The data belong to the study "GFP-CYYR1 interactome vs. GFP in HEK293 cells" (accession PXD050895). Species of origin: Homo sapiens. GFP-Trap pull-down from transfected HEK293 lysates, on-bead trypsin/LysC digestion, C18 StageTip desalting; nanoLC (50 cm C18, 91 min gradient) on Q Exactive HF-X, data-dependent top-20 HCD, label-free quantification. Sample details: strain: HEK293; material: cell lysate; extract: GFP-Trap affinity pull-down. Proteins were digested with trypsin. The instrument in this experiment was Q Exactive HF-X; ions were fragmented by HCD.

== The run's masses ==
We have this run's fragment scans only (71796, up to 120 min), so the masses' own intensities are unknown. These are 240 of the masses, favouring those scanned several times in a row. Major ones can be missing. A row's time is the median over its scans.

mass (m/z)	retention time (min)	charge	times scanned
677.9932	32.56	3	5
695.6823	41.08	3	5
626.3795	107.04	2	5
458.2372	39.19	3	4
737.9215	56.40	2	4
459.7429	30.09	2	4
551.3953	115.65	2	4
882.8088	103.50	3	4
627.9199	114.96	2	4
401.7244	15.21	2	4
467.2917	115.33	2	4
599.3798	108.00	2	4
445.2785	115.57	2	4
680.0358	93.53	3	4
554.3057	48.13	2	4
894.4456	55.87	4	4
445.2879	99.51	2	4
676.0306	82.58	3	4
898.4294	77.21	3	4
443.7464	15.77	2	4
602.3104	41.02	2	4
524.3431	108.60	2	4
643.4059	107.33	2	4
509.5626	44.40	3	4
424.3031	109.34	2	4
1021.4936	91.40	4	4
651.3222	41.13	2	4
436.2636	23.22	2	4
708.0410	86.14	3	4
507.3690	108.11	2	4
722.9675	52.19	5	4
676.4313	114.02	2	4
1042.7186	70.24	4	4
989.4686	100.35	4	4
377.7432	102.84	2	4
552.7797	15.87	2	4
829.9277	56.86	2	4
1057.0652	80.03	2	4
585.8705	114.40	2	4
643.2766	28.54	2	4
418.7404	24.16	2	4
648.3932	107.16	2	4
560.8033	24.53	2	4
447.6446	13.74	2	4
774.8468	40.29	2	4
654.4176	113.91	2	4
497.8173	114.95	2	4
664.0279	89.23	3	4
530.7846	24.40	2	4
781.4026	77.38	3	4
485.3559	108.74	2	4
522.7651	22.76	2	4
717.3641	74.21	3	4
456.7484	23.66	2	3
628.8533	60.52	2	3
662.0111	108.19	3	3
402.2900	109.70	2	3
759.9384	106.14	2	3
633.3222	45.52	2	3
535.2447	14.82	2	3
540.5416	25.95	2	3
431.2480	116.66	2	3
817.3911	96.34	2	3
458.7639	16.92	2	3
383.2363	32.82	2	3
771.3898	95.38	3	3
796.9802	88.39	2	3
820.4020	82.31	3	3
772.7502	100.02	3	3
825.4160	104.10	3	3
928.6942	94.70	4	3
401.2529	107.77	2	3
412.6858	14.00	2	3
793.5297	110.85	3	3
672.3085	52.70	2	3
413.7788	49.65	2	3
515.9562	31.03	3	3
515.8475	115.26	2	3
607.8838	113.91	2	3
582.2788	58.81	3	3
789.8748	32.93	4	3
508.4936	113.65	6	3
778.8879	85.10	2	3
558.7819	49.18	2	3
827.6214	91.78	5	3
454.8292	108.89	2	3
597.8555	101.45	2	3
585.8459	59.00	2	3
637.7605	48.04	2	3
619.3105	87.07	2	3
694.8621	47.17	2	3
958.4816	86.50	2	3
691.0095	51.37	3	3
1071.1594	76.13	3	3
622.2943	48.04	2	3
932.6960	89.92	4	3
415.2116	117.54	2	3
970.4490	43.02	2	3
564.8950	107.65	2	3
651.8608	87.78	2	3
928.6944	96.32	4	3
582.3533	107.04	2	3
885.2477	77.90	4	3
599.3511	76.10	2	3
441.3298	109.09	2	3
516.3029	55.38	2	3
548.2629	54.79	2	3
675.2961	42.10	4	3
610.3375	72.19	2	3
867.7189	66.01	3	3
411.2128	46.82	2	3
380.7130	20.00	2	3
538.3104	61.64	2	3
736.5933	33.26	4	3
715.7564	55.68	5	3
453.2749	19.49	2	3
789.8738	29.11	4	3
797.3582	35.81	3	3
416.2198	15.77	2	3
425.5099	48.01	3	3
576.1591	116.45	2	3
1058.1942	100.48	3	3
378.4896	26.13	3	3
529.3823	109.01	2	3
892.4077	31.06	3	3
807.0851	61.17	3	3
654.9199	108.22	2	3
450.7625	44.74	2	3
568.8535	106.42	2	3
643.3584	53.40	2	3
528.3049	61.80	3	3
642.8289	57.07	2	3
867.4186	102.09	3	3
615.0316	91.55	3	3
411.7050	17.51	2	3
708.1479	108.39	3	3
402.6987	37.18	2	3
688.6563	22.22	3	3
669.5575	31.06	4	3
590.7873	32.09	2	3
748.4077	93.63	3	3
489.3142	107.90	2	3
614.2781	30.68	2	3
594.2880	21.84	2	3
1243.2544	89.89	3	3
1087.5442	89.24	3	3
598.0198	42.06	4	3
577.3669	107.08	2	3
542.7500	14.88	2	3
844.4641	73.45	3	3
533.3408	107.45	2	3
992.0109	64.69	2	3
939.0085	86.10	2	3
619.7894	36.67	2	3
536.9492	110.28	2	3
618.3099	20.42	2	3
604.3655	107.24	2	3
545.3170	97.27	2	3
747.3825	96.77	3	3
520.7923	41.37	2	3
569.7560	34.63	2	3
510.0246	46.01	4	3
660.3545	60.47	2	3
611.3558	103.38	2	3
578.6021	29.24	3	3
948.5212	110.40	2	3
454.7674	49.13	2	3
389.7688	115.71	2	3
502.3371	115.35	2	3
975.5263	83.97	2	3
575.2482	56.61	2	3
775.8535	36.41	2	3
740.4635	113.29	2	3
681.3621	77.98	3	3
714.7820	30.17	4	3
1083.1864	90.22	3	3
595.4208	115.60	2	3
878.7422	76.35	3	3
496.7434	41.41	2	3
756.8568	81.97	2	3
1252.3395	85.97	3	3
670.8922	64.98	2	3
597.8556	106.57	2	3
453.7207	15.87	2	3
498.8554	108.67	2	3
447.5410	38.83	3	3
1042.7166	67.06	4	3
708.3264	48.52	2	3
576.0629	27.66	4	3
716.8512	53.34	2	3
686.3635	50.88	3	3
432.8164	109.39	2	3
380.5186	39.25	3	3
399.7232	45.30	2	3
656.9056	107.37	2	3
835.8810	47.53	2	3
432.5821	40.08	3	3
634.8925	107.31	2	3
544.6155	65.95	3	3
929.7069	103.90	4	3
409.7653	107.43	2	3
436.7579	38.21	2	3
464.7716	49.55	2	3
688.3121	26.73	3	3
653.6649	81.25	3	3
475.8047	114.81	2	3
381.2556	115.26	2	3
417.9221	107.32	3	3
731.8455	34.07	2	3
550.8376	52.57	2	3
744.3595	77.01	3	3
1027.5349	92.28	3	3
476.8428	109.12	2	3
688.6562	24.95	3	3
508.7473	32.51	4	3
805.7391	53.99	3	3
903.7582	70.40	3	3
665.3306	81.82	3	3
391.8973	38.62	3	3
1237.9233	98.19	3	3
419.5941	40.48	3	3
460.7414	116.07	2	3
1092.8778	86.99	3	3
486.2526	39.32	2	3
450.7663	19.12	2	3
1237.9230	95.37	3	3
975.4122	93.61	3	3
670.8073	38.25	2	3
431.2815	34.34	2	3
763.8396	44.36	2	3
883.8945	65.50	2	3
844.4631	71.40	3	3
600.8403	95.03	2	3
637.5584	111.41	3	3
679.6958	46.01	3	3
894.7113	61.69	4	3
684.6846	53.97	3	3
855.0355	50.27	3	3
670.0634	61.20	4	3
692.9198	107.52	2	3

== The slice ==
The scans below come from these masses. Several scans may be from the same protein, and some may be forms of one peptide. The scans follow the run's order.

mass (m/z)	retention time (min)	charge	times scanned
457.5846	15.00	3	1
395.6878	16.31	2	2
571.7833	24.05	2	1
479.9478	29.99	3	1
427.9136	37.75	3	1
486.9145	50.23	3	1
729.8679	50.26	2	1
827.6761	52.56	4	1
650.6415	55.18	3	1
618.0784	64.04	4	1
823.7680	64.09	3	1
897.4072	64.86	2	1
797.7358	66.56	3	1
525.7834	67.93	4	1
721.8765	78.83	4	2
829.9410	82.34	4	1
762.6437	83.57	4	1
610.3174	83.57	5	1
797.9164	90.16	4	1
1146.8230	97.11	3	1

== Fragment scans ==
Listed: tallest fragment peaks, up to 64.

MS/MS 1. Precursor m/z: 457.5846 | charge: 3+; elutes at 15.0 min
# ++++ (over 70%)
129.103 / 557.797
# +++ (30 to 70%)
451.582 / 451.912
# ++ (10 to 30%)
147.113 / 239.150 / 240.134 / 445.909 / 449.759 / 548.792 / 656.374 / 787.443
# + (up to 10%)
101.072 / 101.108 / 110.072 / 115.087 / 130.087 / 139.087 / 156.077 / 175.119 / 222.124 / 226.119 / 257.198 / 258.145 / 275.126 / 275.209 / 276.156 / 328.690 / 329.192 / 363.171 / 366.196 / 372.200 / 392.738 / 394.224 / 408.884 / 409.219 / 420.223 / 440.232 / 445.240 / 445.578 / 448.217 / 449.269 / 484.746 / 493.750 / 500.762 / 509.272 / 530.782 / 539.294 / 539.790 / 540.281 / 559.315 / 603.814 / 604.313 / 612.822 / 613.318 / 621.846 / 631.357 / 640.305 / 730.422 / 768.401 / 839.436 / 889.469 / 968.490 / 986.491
Matched peaks: 101.072 is a1, 101.108 is K immonium, 129.103 is y1-H2O, 130.087 is y1-NH3, 147.113 is y1, 226.119 is internal PQ, 239.150 is b2-H2O, 240.134 is b2-NH3, 258.145 is y2-H2O, 276.156 is y2, 372.200 is y9(3+), 445.240 is y7(2+), 451.582 is prec-H2O(3+), 451.912 is prec-NH3(3+), 500.762 is y8-NH3(2+), 509.272 is y8(2+), 539.294 is b9-H2O(2+), 539.790 is b9-NH3(2+), 548.792 is y9-H2O(2+), 557.797 is y9(2+), 603.814 is b10-H2O(2+), 604.313 is b10-NH3(2+), 612.822 is b10(2+), 613.318 is b10(2+) M+1, 621.846 is y10(2+), 889.469 is y7
Candidate: QKPQAERKEEK [near certain]
From: Elongation factor 1-gamma (EEF1G, P26641)

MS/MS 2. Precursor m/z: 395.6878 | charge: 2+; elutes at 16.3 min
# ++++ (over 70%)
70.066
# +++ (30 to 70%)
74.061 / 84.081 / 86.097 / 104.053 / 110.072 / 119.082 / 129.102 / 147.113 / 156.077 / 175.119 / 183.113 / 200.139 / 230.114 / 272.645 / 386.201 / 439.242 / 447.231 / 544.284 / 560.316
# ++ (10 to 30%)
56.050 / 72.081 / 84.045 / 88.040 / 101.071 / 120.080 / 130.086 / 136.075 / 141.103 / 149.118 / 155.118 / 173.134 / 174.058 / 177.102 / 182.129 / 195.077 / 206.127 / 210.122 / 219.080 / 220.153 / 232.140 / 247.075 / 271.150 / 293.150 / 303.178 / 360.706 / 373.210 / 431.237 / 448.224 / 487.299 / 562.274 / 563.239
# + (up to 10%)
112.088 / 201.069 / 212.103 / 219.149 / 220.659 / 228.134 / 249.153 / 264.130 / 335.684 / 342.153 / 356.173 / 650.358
Matched peaks: 84.045 is E-H2O immonium, 86.097 is L/I immonium, 88.040 is D immonium, 112.088 is R-NH3 immonium, 175.119 is y1, 200.139 is a2, 210.122 is b2-H2O, 228.134 is b2, 232.140 is y2, 563.239 is y5
Candidate: NIDSEGR [very likely]
From: TBC1 domain family member 15 (TBC1D15, Q8TC07)

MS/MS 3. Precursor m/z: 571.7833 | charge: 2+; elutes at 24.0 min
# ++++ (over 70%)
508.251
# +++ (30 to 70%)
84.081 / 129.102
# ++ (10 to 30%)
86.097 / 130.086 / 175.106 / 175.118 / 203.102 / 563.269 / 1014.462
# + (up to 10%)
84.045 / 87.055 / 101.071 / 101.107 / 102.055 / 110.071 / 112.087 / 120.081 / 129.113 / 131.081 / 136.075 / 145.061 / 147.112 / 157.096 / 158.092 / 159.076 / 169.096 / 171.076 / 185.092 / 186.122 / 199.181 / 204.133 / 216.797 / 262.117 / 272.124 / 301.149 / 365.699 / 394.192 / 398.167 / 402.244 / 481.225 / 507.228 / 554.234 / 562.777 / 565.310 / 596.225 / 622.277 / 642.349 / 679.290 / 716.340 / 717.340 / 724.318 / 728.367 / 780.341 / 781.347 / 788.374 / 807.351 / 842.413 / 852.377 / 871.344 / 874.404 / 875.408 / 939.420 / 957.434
Matched peaks: 84.081 is K-NH3 immonium, 86.097 is L/I immonium, 87.055 is N immonium, 101.107 is a1, 112.087 is R-NH3 immonium, 129.113 is R immonium, 136.075 is Y immonium, 158.092 is y1-NH3, 169.096 is b2-NH3, 175.118 is y1, 186.122 is b2, 301.149 is b3, 398.167 is b4-NH3, 402.244 is y3, 562.777 is prec-H2O(2+), 563.269 is prec-NH3(2+), 565.310 is y4, 728.367 is y5, 842.413 is y6, 939.420 is y7-H2O, 957.434 is y7, 1014.462 is y8
Candidate: KGDNYYLNR [near certain]
From: Phenylalanine--tRNA ligase, mitochondrial (FARS2, O95363)

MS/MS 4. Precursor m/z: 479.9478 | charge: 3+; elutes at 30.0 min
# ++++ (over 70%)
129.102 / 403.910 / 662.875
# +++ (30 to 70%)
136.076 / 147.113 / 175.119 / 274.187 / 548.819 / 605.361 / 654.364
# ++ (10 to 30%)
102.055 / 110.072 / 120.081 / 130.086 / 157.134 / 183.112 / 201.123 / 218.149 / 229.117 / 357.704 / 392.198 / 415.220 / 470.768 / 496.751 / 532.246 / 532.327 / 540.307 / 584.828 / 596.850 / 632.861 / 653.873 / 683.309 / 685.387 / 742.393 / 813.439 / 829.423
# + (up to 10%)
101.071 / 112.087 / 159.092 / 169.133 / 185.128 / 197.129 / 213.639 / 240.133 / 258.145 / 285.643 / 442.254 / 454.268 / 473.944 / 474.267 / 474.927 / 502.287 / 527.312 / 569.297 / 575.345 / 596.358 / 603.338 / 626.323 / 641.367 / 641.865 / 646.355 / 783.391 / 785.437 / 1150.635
Matched peaks: 101.071 is Q immonium, 102.055 is E immonium, 112.087 is R-NH3 immonium, 175.119 is y1, 201.123 is a2, 229.117 is b2, 403.910 is y10(3+), 442.254 is y3-NH3, 473.944 is prec-H2O(3+), 474.267 is prec-NH3(3+), 540.307 is y9-NH3(2+), 548.819 is y9(2+), 596.358 is y10-H2O(2+), 596.850 is y10-NH3(2+), 605.361 is y10(2+), 653.873 is y11-H2O(2+), 654.364 is y11-NH3(2+), 662.875 is y11(2+)
Candidate: IDLGERPVVQRR [very likely]
From: TBC1 domain family member 15 (TBC1D15, Q8TC07)

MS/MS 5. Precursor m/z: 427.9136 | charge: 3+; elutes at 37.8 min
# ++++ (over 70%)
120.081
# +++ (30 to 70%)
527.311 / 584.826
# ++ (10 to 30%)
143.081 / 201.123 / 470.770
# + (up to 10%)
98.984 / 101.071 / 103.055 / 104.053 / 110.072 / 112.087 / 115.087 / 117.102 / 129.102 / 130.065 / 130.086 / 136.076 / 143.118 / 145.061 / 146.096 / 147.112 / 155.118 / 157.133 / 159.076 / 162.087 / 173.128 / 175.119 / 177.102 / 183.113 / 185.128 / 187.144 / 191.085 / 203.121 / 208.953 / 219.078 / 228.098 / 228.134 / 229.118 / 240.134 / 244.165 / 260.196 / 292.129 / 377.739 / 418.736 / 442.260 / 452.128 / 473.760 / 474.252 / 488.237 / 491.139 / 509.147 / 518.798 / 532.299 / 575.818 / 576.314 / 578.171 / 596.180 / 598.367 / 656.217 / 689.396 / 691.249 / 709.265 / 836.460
Relative to scan 4, this peptide measures about 156.10 Da lighter. Recurring here: scan 4's b2 and y1. Shifted by that mass, divided by the ion's charge: scan 4's y9(2+) to 470.770 (y8(2+) here), y10(2+) to 527.311 (y9(2+) here), y11(2+) to 584.826 (y10(2+) here).
Matched peaks: 101.071 is Q immonium, 112.087 is R-NH3 immonium, 175.119 is y1, 201.123 is a2, 229.118 is b2, 377.739 is y6(2+), 442.260 is y7(2+), 470.770 is y8(2+), 518.798 is y9-NH3(2+), 527.311 is y9(2+), 575.818 is y10-H2O(2+), 576.314 is y10-NH3(2+), 584.826 is y10(2+), 598.367 is y5
Candidate: IDLGERPVVQR [near certain]
From: TBC1 domain family member 15 (TBC1D15, Q8TC07)

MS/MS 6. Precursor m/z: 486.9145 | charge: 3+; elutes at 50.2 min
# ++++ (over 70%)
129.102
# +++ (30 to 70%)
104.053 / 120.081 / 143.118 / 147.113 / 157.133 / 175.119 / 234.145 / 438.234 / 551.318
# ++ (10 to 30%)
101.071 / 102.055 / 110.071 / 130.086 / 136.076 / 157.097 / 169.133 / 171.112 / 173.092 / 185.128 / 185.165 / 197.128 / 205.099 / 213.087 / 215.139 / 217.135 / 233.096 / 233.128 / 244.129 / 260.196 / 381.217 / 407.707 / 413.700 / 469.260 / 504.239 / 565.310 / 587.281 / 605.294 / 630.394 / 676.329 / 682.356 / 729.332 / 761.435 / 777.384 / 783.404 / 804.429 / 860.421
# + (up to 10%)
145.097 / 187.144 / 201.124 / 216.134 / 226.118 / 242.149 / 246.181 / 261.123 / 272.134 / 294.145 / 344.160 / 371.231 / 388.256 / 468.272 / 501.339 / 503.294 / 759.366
Matched peaks: 104.053 is M immonium, 120.081 is F immonium, 129.102 is y1-H2O, 130.086 is y1-NH3, 136.076 is Y immonium, 143.118 is internal IG-CO, 145.097 is internal TA-CO, 147.113 is y1, 171.112 is internal IG, 173.092 is internal TA, 205.099 is internal TM-CO, 213.087 is internal DP, 216.134 is a2, 226.118 is b2-H2O, 233.096 is internal TM, 233.128 is internal PY-CO, 234.145 is y2, 244.129 is b2, 261.123 is internal PY, 294.145 is b5-H2O(2+), 381.217 is y3, 438.234 is y4, 504.239 is b4, 551.318 is y5, 587.281 is b5-H2O, 605.294 is b5, 676.329 is b6, 682.356 is y6, 759.366 is b7-H2O, 777.384 is b7, 783.404 is y7
Candidate: KDPYTATMIGFSK [near certain]
From: TBC1 domain family member 15 (TBC1D15, Q8TC07)

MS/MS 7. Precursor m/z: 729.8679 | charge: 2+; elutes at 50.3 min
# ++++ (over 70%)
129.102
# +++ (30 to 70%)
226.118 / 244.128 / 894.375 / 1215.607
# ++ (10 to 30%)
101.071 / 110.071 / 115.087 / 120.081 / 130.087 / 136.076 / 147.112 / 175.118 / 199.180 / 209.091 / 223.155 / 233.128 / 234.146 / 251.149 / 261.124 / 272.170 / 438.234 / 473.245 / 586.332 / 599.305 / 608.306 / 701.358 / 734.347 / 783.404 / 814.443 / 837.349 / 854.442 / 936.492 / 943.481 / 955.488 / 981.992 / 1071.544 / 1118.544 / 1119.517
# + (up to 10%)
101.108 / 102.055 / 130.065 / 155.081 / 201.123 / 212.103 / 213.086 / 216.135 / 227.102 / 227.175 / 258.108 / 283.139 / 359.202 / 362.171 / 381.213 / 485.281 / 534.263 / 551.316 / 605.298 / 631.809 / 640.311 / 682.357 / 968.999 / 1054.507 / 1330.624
The same neutral mass as scan 6, in a different charge state and at about the same time. Recurring here: scan 6's b5, y1, y2, y3, y4, y5, y6 and y7.
Matched peaks: 101.108 is a1, 120.081 is F immonium, 129.102 is y1-H2O, 130.087 is y1-NH3, 136.076 is Y immonium, 147.112 is y1, 216.135 is a2, 226.118 is b2-H2O, 227.102 is b2-NH3, 234.146 is y2, 244.128 is b2, 362.171 is internal PYT, 381.213 is y3, 438.234 is y4, 551.316 is y5, 599.305 is y11-H2O(2+), 605.298 is b5, 608.306 is y11(2+), 682.357 is y6, 783.404 is y7, 854.442 is y8, 955.488 is y9, 1118.544 is y10, 1215.607 is y11, 1330.624 is y12
Candidate: KDPYTATMIGFSK [near certain]
From: TBC1 domain family member 15 (TBC1D15, Q8TC07)
Probable co-eluting peptide: YRDVAECGPQQELDLNSPR (3+), giving 175.118 is y1, 272.170 is y2, 359.202 is y3, 473.245 is y4, 534.263 is b4, 586.332 is y5, 701.358 is y6, 734.347 is b6, 814.443 is y7, 837.349 is b7, 894.375 is b8, 943.481 is y8, 1071.544 is y9

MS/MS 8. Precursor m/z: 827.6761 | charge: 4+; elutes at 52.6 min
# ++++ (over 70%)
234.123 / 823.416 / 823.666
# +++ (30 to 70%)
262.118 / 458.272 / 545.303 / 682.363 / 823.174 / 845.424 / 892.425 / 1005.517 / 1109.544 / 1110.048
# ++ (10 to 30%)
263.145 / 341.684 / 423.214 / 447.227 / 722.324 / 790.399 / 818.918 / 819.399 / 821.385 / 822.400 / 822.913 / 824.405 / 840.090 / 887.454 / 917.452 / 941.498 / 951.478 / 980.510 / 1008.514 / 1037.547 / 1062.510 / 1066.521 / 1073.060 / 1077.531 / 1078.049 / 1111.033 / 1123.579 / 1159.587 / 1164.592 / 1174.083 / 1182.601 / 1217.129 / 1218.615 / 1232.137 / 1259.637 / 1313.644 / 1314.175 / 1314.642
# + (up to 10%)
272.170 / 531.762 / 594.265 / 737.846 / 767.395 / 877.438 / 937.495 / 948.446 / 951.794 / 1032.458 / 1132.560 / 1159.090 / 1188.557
Matched peaks: 341.684 is y6(2+), 423.214 is y7(2+), 458.272 is y4, 531.762 is b10(2+), 545.303 is y5, 682.363 is y6, 790.399 is b7, 823.174 is prec-H2O(4+), 823.416 is prec-NH3(4+), 823.666 is prec-NH3(4+) M+1, 840.090 is y24(3+), 845.424 is y7, 877.438 is b8, 887.454 is b17-H2O(2+), 917.452 is y26(3+), 980.510 is y18(2+), 1037.547 is y19(2+), 1062.510 is b10, 1066.521 is b20-NH3(2+), 1073.060 is y20(2+), 1123.579 is y21(2+), 1159.090 is y22(2+), 1159.587 is y11, 1174.083 is b23-NH3(2+), 1182.601 is b23(2+), 1232.137 is b24(2+), 1259.637 is y24(2+), 1313.644 is b25(2+)
Candidate: KLNTTTMSNATANSSIRPIFGGTVYHSPVSR [very likely]
From: Protein regulator of cytokinesis 1 (PRC1, O43663)
Probable co-eluting peptide: NFSDNQLQEGKNVIGLQM(ox)GTNR (3+), giving 262.118 is b2, 447.227 is y4, 594.265 is y5, 722.324 is y6, 892.425 is y8, 1218.615 is y11

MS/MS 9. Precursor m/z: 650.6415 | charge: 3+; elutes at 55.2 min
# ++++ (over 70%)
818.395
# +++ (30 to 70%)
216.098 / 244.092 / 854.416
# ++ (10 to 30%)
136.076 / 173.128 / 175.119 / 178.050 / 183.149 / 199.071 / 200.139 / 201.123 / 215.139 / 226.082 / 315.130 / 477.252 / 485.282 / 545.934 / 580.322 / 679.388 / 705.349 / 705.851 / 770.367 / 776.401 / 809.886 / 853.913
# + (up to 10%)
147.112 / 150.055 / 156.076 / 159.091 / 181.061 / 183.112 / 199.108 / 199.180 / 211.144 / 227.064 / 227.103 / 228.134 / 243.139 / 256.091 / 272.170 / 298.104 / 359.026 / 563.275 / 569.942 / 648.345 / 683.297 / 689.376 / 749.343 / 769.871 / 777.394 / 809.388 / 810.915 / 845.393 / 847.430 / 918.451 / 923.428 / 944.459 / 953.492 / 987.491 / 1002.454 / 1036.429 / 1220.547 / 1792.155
Matched peaks: 175.119 is y1, 199.108 is internal PE-CO, 200.139 is internal NL-CO, 216.098 is a2, 226.082 is b2-H2O, 227.064 is b2-NH3, 227.103 is internal PE, 228.134 is internal NL, 244.092 is b2, 298.104 is b3-NH3, 315.130 is b3, 477.252 is y7(2+), 545.934 is y14(3+), 563.275 is y9(2+), 705.349 is y12(2+), 705.851 is y12(2+) M+1, 769.871 is y13(2+), 770.367 is y13(2+) M+1, 809.388 is y14-H2O(2+), 809.886 is y14-NH3(2+), 818.395 is y14(2+), 845.393 is y15-NH3(2+), 853.913 is y15(2+), 854.416 is y15(2+) M+1, 953.492 is y7
Candidate: NEAPEGNLGDFAEFQRR [near certain]
From: General transcription factor 3C polypeptide 4 (GTF3C4, Q9UKN8)

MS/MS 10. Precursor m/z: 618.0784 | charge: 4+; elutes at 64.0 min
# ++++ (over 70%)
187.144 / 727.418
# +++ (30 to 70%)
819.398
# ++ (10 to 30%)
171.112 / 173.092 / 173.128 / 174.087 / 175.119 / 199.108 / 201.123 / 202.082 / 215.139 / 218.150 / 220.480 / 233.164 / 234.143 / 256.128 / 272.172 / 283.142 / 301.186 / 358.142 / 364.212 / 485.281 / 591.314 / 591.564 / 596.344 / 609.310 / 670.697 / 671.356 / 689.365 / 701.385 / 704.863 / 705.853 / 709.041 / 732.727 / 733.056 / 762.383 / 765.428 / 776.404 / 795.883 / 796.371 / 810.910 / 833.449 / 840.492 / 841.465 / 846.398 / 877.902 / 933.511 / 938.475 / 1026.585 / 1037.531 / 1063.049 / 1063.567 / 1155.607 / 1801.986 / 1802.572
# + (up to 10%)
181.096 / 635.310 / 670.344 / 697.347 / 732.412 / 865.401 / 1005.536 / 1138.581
Matched peaks: 173.092 is b2, 234.143 is y2, 256.128 is b3-H2O, 301.186 is y6-NH3(2+), 670.697 is y19(3+), 709.041 is y20(3+), 732.412 is y7, 732.727 is y21(3+), 733.056 is y21(3+) M+1, 833.449 is y15(2+), 933.511 is y17(2+), 1005.536 is y19(2+), 1063.049 is y20(2+)
Candidate: ATTADGSSILDRAVIEHNLLSASK [very likely]
From: COP9 signalosome complex subunit 4 (COPS4, Q9BT78)

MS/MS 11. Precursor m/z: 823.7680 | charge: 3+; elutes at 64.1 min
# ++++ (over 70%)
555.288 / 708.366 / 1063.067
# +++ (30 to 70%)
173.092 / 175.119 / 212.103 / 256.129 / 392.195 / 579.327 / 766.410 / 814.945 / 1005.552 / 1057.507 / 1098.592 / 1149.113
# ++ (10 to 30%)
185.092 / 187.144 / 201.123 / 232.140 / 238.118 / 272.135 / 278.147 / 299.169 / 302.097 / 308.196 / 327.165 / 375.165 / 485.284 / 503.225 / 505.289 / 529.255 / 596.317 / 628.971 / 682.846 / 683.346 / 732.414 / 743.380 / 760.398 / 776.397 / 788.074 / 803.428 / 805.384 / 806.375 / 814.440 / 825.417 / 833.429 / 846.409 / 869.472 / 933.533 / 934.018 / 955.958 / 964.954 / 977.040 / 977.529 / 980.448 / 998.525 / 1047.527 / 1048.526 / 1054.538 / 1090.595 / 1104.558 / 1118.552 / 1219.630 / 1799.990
The same neutral mass as scan 10, in a different charge state and at about the same time. Recurring here: scan 10's b2, y7, y17(2+), y19(2+) and y20(2+).
Matched peaks: 173.092 is b2, 256.129 is b3-H2O, 327.165 is b4-H2O, 505.289 is y5, 732.414 is y7, 766.410 is y22(3+), 869.472 is y8, 933.533 is y17(2+), 977.040 is y18(2+), 998.525 is y9, 1005.552 is y19(2+), 1054.538 is y20-NH3(2+), 1063.067 is y20(2+), 1098.592 is y21(2+), 1149.113 is y22(2+)
Candidate: ATTADGSSILDRAVIEHNLLSASK [very likely]
From: COP9 signalosome complex subunit 4 (COPS4, Q9BT78)
Probable co-eluting peptide: RDPNLFPFEKEGPHYTPPIPNYQPPEGR (4+), giving 175.119 is y1, 232.140 is y2, 272.135 is b2, 555.288 is y5, 596.317 is b5, 683.346 is y6, 743.380 is b6, 846.409 is y7, 1057.507 is y9

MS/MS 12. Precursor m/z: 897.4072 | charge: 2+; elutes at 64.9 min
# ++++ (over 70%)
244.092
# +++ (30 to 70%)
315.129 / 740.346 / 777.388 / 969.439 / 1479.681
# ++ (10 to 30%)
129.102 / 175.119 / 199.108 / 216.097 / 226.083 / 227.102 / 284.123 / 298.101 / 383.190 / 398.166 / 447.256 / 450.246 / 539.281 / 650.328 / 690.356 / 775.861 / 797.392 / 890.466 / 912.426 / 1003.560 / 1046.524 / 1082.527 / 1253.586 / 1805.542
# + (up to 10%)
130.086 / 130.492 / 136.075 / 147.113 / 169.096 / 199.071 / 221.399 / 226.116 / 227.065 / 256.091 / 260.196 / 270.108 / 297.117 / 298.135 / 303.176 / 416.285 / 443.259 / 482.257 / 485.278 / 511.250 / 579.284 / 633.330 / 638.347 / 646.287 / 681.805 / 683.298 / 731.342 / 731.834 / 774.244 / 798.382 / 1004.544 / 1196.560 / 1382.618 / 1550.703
Compared with scan 9, the neutral mass is about 156.10 Da lighter. The peaks in common include scan 9's b2, b3 and y1. Shifted by that mass, divided by the ion's charge: that scan's y7 to 797.392 (y6 here), y14(2+) to 740.346 (y13(2+) here), y15(2+) to 775.861 (y14(2+) here).
Matched peaks: 169.096 is internal AP, 175.119 is y1, 199.108 is internal PE-CO, 216.097 is a2, 226.083 is b2-H2O, 227.065 is b2-NH3, 227.102 is internal PE, 244.092 is b2, 284.123 is internal PEG, 297.117 is b3-H2O, 298.101 is b3-NH3, 303.176 is y2, 315.129 is b3, 398.166 is internal PEGN, 450.246 is y3, 511.250 is internal PEGNL, 579.284 is y4, 650.328 is y5, 683.298 is y12-NH3(2+), 731.342 is y13-H2O(2+), 731.834 is y13-NH3(2+), 740.346 is y13(2+), 775.861 is y14(2+), 797.392 is y6, 912.426 is y7, 969.439 is y8, 1082.527 is y9, 1196.560 is y10, 1253.586 is y11, 1382.618 is y12, 1479.681 is y13, 1550.703 is y14
Candidate: NEAPEGNLGDFAEFQR [near certain]
From: General transcription factor 3C polypeptide 4 (GTF3C4, Q9UKN8)

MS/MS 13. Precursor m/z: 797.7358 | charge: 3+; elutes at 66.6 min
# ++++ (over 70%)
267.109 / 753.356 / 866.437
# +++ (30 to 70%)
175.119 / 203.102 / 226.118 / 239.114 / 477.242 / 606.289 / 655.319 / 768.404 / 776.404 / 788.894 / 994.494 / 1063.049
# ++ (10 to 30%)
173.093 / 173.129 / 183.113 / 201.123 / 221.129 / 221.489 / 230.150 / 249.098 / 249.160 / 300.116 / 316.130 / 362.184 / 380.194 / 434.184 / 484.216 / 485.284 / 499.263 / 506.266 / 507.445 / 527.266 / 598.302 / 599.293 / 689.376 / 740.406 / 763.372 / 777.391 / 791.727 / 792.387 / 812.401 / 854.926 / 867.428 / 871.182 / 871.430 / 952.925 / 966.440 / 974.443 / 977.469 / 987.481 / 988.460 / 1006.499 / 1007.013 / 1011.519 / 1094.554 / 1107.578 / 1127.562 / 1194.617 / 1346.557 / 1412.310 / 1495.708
Matched peaks: 173.129 is internal SL-CO, 175.119 is y1, 183.113 is internal SL-H2O, 201.123 is internal SL, 239.114 is a2, 249.098 is b2-H2O, 267.109 is b2, 362.184 is b3-H2O, 380.194 is b3, 477.242 is y4, 499.263 is a4, 506.266 is b9(2+), 527.266 is b4, 598.302 is b5, 599.293 is b11(2+), 606.289 is y5, 655.319 is b6, 740.406 is a7, 753.356 is y6, 763.372 is b14(2+), 768.404 is b7, 791.727 is prec-H2O(3+), 812.401 is y14(2+), 866.437 is y7, 977.469 is y8-NH3, 994.494 is y8, 1006.499 is y18(2+), 1011.519 is b9, 1063.049 is y19(2+), 1107.578 is y9, 1127.562 is y20(2+), 1194.617 is y10, 1495.708 is y13
Candidate: HELFAGIKDGESLQLFEQSSR [near certain]
From: Phenylalanine--tRNA ligase, mitochondrial (FARS2, O95363)

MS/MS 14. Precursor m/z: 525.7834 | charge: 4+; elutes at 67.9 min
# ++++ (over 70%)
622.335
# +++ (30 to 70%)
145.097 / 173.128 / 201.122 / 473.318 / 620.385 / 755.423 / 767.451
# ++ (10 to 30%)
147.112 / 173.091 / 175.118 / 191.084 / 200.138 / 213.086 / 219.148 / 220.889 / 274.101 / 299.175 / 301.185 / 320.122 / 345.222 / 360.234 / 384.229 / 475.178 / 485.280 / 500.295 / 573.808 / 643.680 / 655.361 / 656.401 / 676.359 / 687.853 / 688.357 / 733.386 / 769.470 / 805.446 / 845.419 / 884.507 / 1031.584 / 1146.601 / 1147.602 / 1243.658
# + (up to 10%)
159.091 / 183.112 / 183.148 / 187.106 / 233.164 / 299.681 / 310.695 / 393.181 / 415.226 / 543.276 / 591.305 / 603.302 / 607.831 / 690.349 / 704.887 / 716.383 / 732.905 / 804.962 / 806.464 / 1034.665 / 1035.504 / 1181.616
Matched peaks: 145.097 is a2, 147.112 is y1, 173.091 is b2, 274.101 is internal TGD, 310.695 is y5(2+), 320.122 is internal GDF, 360.234 is y3, 384.229 is y6(2+), 473.318 is y4, 620.385 is y5, 655.361 is y11(2+), 704.887 is y12(2+), 755.423 is y13(2+), 767.451 is y6, 804.962 is y14(2+), 1181.616 is y10
Candidate: ATGDFVTVKDGEIFFLGRK [near certain]
From: Beta-alanine-activating enzyme (AASDH, Q4L235)

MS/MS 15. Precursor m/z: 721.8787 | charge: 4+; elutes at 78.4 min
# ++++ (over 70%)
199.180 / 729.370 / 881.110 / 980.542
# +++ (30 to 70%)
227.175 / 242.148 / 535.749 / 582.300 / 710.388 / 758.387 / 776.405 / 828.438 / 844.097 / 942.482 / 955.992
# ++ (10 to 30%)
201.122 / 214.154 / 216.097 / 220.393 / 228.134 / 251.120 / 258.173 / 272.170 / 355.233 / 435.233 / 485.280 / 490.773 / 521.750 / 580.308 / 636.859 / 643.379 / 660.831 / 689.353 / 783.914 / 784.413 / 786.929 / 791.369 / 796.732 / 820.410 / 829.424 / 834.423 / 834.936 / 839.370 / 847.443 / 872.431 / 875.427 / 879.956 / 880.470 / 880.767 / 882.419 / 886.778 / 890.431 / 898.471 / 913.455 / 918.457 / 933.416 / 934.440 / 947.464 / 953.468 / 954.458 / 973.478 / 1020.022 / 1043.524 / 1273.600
Matched peaks: 199.180 is a2, 227.175 is b2, 258.173 is y4(2+), 355.233 is b3, 580.308 is y10(2+), 636.859 is y11(2+), 710.388 is y12(2+), 729.370 is y18(3+), 758.387 is y19(3+), 783.914 is y13(2+), 784.413 is y13(2+) M+1, 796.732 is y20(3+), 820.410 is y21(3+), 828.438 is b8-H2O, 844.097 is y22(3+), 886.778 is y23(3+), 898.471 is y15(2+), 947.464 is y16-NH3(2+), 955.992 is y16(2+), 1020.022 is y17(2+)
Candidate: LLQAADSFKDQTFFLSQVSQDALRR [near certain]
From: Mitochondrial tRNA-specific 2-thiouridylase 1 (TRMU, O75648)

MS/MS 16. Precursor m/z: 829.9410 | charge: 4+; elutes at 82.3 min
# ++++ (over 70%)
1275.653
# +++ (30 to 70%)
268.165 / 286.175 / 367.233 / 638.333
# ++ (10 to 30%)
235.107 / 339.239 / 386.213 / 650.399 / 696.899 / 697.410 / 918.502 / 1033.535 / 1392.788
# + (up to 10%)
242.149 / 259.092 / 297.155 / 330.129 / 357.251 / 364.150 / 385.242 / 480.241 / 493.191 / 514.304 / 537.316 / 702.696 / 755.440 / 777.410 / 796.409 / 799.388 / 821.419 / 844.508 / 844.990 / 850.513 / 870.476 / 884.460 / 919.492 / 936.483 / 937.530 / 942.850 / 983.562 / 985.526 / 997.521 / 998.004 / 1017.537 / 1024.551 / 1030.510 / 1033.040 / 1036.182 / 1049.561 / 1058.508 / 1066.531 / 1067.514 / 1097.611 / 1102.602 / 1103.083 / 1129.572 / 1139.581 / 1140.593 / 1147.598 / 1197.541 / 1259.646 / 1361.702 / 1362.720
Matched peaks: 537.316 is y4, 650.399 is y5, 702.696 is y18(3+), 777.410 is b13(2+), 850.513 is y7, 884.460 is b8, 937.530 is y8, 997.521 is b17(2+), 1033.040 is b18(2+), 1033.535 is b18(2+) M+1
Candidate: VLEKDAEVIVDWRPLDDALDSSSILYARK [very likely]
From: TBC1 domain family member 15 (TBC1D15, Q8TC07)

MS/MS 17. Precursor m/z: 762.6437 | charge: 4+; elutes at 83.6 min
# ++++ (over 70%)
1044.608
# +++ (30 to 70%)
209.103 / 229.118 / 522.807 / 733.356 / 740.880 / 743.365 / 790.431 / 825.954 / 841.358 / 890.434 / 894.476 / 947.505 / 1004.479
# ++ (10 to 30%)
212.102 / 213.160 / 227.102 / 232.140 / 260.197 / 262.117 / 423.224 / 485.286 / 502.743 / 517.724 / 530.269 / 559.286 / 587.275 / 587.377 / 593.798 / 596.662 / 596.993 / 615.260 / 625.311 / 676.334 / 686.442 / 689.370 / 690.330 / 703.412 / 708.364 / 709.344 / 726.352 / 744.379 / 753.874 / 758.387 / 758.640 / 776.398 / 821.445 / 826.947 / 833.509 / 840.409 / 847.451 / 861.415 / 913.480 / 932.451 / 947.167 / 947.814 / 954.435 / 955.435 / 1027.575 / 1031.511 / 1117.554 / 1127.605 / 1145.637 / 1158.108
Matched peaks: 209.103 is b2, 517.724 is b9(2+), 587.275 is b6-H2O, 596.662 is y16(3+), 596.993 is y16(3+) M+1, 690.330 is b12-H2O(2+), 726.352 is b13-NH3(2+), 758.387 is prec-NH3(4+), 758.640 is prec-NH3(4+) M+1, 790.431 is y14(2+), 825.954 is y15(2+), 847.451 is y7-NH3, 894.476 is y16(2+), 913.480 is y24(3+), 947.167 is y25(3+), 947.505 is y25(3+) M+1, 1158.108 is y20(2+)
Candidate: AHTSAHQWDLLHAGLDAFLVVGDVYRR [very likely]
From: Phenylalanine--tRNA ligase, mitochondrial (FARS2, O95363)
Probable co-eluting peptide: VEEQEPELTSTPNFVVEVIK (3+), giving 229.118 is b2, 260.197 is y2, 587.377 is y5, 615.260 is b5, 686.442 is y6, 833.509 is y7, 841.358 is b7, 954.435 is b8, 1044.608 is y9

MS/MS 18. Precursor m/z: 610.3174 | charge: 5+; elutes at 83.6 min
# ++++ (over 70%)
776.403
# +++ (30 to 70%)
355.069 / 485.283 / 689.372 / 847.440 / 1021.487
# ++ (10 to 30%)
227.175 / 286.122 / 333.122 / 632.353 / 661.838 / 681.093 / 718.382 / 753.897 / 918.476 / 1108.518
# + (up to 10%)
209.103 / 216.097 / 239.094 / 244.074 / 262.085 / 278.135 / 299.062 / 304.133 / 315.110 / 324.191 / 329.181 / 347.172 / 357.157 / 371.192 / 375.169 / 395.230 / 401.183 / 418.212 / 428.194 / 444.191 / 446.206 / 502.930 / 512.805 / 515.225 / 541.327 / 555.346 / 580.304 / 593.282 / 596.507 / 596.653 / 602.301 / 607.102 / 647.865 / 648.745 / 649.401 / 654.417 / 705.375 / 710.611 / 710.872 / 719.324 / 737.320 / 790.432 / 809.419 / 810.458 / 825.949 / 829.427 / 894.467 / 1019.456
Same neutral mass as scan 17, at another charge and at about the same time. Shared peaks include that scan's b2, y14(2+), y15(2+), y16(2+) and y16(3+).
Matched peaks: 209.103 is b2, 596.653 is y16(3+), 647.865 is y11(2+), 705.375 is y12(2+), 790.432 is y14(2+), 825.949 is y15(2+), 847.440 is y7-NH3, 894.467 is y16(2+)
Candidate: AHTSAHQWDLLHAGLDAFLVVGDVYRR [toss-up]
From: Phenylalanine--tRNA ligase, mitochondrial (FARS2, O95363), if the peptide is right

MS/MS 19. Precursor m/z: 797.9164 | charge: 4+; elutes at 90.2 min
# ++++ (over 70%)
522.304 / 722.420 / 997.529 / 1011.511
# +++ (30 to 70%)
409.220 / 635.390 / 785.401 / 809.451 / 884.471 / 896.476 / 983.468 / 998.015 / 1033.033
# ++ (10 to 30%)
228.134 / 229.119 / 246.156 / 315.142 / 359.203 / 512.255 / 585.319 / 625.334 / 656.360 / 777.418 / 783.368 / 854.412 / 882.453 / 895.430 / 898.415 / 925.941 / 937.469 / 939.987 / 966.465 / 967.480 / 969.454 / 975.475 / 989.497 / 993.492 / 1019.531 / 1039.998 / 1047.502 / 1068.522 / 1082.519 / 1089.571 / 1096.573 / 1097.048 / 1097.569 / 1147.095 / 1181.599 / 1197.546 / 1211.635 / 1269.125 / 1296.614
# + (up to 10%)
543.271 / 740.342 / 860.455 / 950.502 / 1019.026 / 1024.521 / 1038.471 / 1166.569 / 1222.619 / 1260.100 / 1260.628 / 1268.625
Compared with scan 16, the neutral mass is about 128.10 Da lighter. Recurring here: that scan's b8, b13(2+) and b18(2+). Shifted by that mass: scan 16's y4 to 409.220 (y3 here), y5 to 522.304 (y4 here), y7 to 722.420 (y6 here).
Matched peaks: 229.119 is internal EV, 246.156 is y2, 409.220 is y3, 522.304 is y4, 585.319 is b5, 635.390 is y5, 656.360 is b6, 722.420 is y6, 777.418 is b13(2+), 785.401 is b7, 809.451 is y7, 884.471 is b8, 896.476 is y8, 939.987 is b16(2+), 989.497 is y17(2+), 993.492 is y9-H2O, 1011.511 is y9, 1024.521 is b18-NH3(2+), 1033.033 is b18(2+), 1089.571 is b19(2+), 1147.095 is b20(2+), 1181.599 is b21-H2O(2+), 1211.635 is b11, 1268.625 is b23-H2O(2+), 1269.125 is b23-NH3(2+)
Candidate: VLEKDAEVIVDWRPLDDALDSSSILYAR [near certain]
From: TBC1 domain family member 15 (TBC1D15, Q8TC07)

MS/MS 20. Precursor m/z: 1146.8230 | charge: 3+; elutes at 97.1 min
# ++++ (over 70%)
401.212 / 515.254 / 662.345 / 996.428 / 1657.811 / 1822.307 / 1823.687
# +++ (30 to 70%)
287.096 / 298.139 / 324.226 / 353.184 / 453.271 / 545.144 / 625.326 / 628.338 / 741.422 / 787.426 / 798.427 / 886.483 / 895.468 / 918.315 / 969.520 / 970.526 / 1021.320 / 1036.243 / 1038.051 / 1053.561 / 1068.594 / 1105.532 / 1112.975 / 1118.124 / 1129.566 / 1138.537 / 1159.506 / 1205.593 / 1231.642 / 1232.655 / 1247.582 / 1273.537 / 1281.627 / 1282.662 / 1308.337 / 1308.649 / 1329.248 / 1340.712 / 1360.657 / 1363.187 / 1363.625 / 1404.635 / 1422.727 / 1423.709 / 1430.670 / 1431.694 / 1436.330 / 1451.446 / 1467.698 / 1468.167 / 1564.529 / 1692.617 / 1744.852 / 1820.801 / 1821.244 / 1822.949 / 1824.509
Matched peaks: 298.139 is internal PEA, 401.212 is y3, 515.254 is y4, 628.338 is y5, 741.422 is y6, 918.315 is b8, 969.520 is y8, 970.526 is y8 M+1, 1021.320 is b9, 1068.594 is y9, 1231.642 is y10, 1232.655 is y10 M+1, 1451.446 is b13, 1564.529 is b14, 1657.811 is y14, 1744.852 is y15
Candidate: HDDSSDNFCEADDIQ(deam)SPEAEYVDLLLNPER via the M+1 peak [toss-up]; alternatively HDDSSDNFCEADDIQSPEAEYVDLLLNPER via the M+2 peak [long shot]
From: ERO1-like protein alpha (ERO1A, Q96HE7)

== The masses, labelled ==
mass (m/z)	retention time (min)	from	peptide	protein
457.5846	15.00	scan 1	QKPQAERKEEK	EEF1G
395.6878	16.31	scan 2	NIDSEGR	TBC1D15
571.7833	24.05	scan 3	KGDNYYLNR	FARS2
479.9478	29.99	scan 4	IDLGERPVVQRR	TBC1D15
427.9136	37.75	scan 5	IDLGERPVVQR	TBC1D15
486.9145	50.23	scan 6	KDPYTATMIGFSK	TBC1D15
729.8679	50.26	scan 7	KDPYTATMIGFSK	TBC1D15
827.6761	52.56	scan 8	KLNTTTMSNATANSSIRPIFGGTVYHSPVSR	PRC1
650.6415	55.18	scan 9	NEAPEGNLGDFAEFQRR	GTF3C4
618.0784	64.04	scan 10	ATTADGSSILDRAVIEHNLLSASK	COPS4
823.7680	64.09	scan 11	ATTADGSSILDRAVIEHNLLSASK	COPS4
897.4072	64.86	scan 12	NEAPEGNLGDFAEFQR	GTF3C4
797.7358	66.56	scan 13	HELFAGIKDGESLQLFEQSSR	FARS2
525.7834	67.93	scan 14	ATGDFVTVKDGEIFFLGRK	AASDH
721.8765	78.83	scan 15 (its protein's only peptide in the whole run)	LLQAADSFKDQTFFLSQVSQDALRR	TRMU (rests on one peptide)
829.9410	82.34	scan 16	VLEKDAEVIVDWRPLDDALDSSSILYARK	TBC1D15
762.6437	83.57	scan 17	AHTSAHQWDLLHAGLDAFLVVGDVYRR	FARS2
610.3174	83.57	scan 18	AHTSAHQWDLLHAGLDAFLVVGDVYRR (uncertain)	FARS2, if the peptide is right
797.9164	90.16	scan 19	VLEKDAEVIVDWRPLDDALDSSSILYAR	TBC1D15
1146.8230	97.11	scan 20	HDDSSDNFCEADDIQ(deam)SPEAEYVDLLLNPER via the M+1 peak (uncertain)	ERO1A

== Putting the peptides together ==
- Scans 2, 4, 5, 6, 7, 16 and 19: 6 peptides of TBC1 domain family member 15 (TBC1D15, Q8TC07). These scans cover residues 40-68, 240-252, 303-314 and 325-331 of its 691 residues.
- Scans 3, 13 and 17: 3 peptides of Phenylalanine--tRNA ligase, mitochondrial (FARS2, O95363). These scans cover residues 140-148, 154-180 and 203-223 of its 451 residues. Scan 18 may belong here too.
- Scans 9 and 12: 2 peptides of General transcription factor 3C polypeptide 4 (GTF3C4, Q9UKN8). These scans cover residues 226-242 of its 822 residues.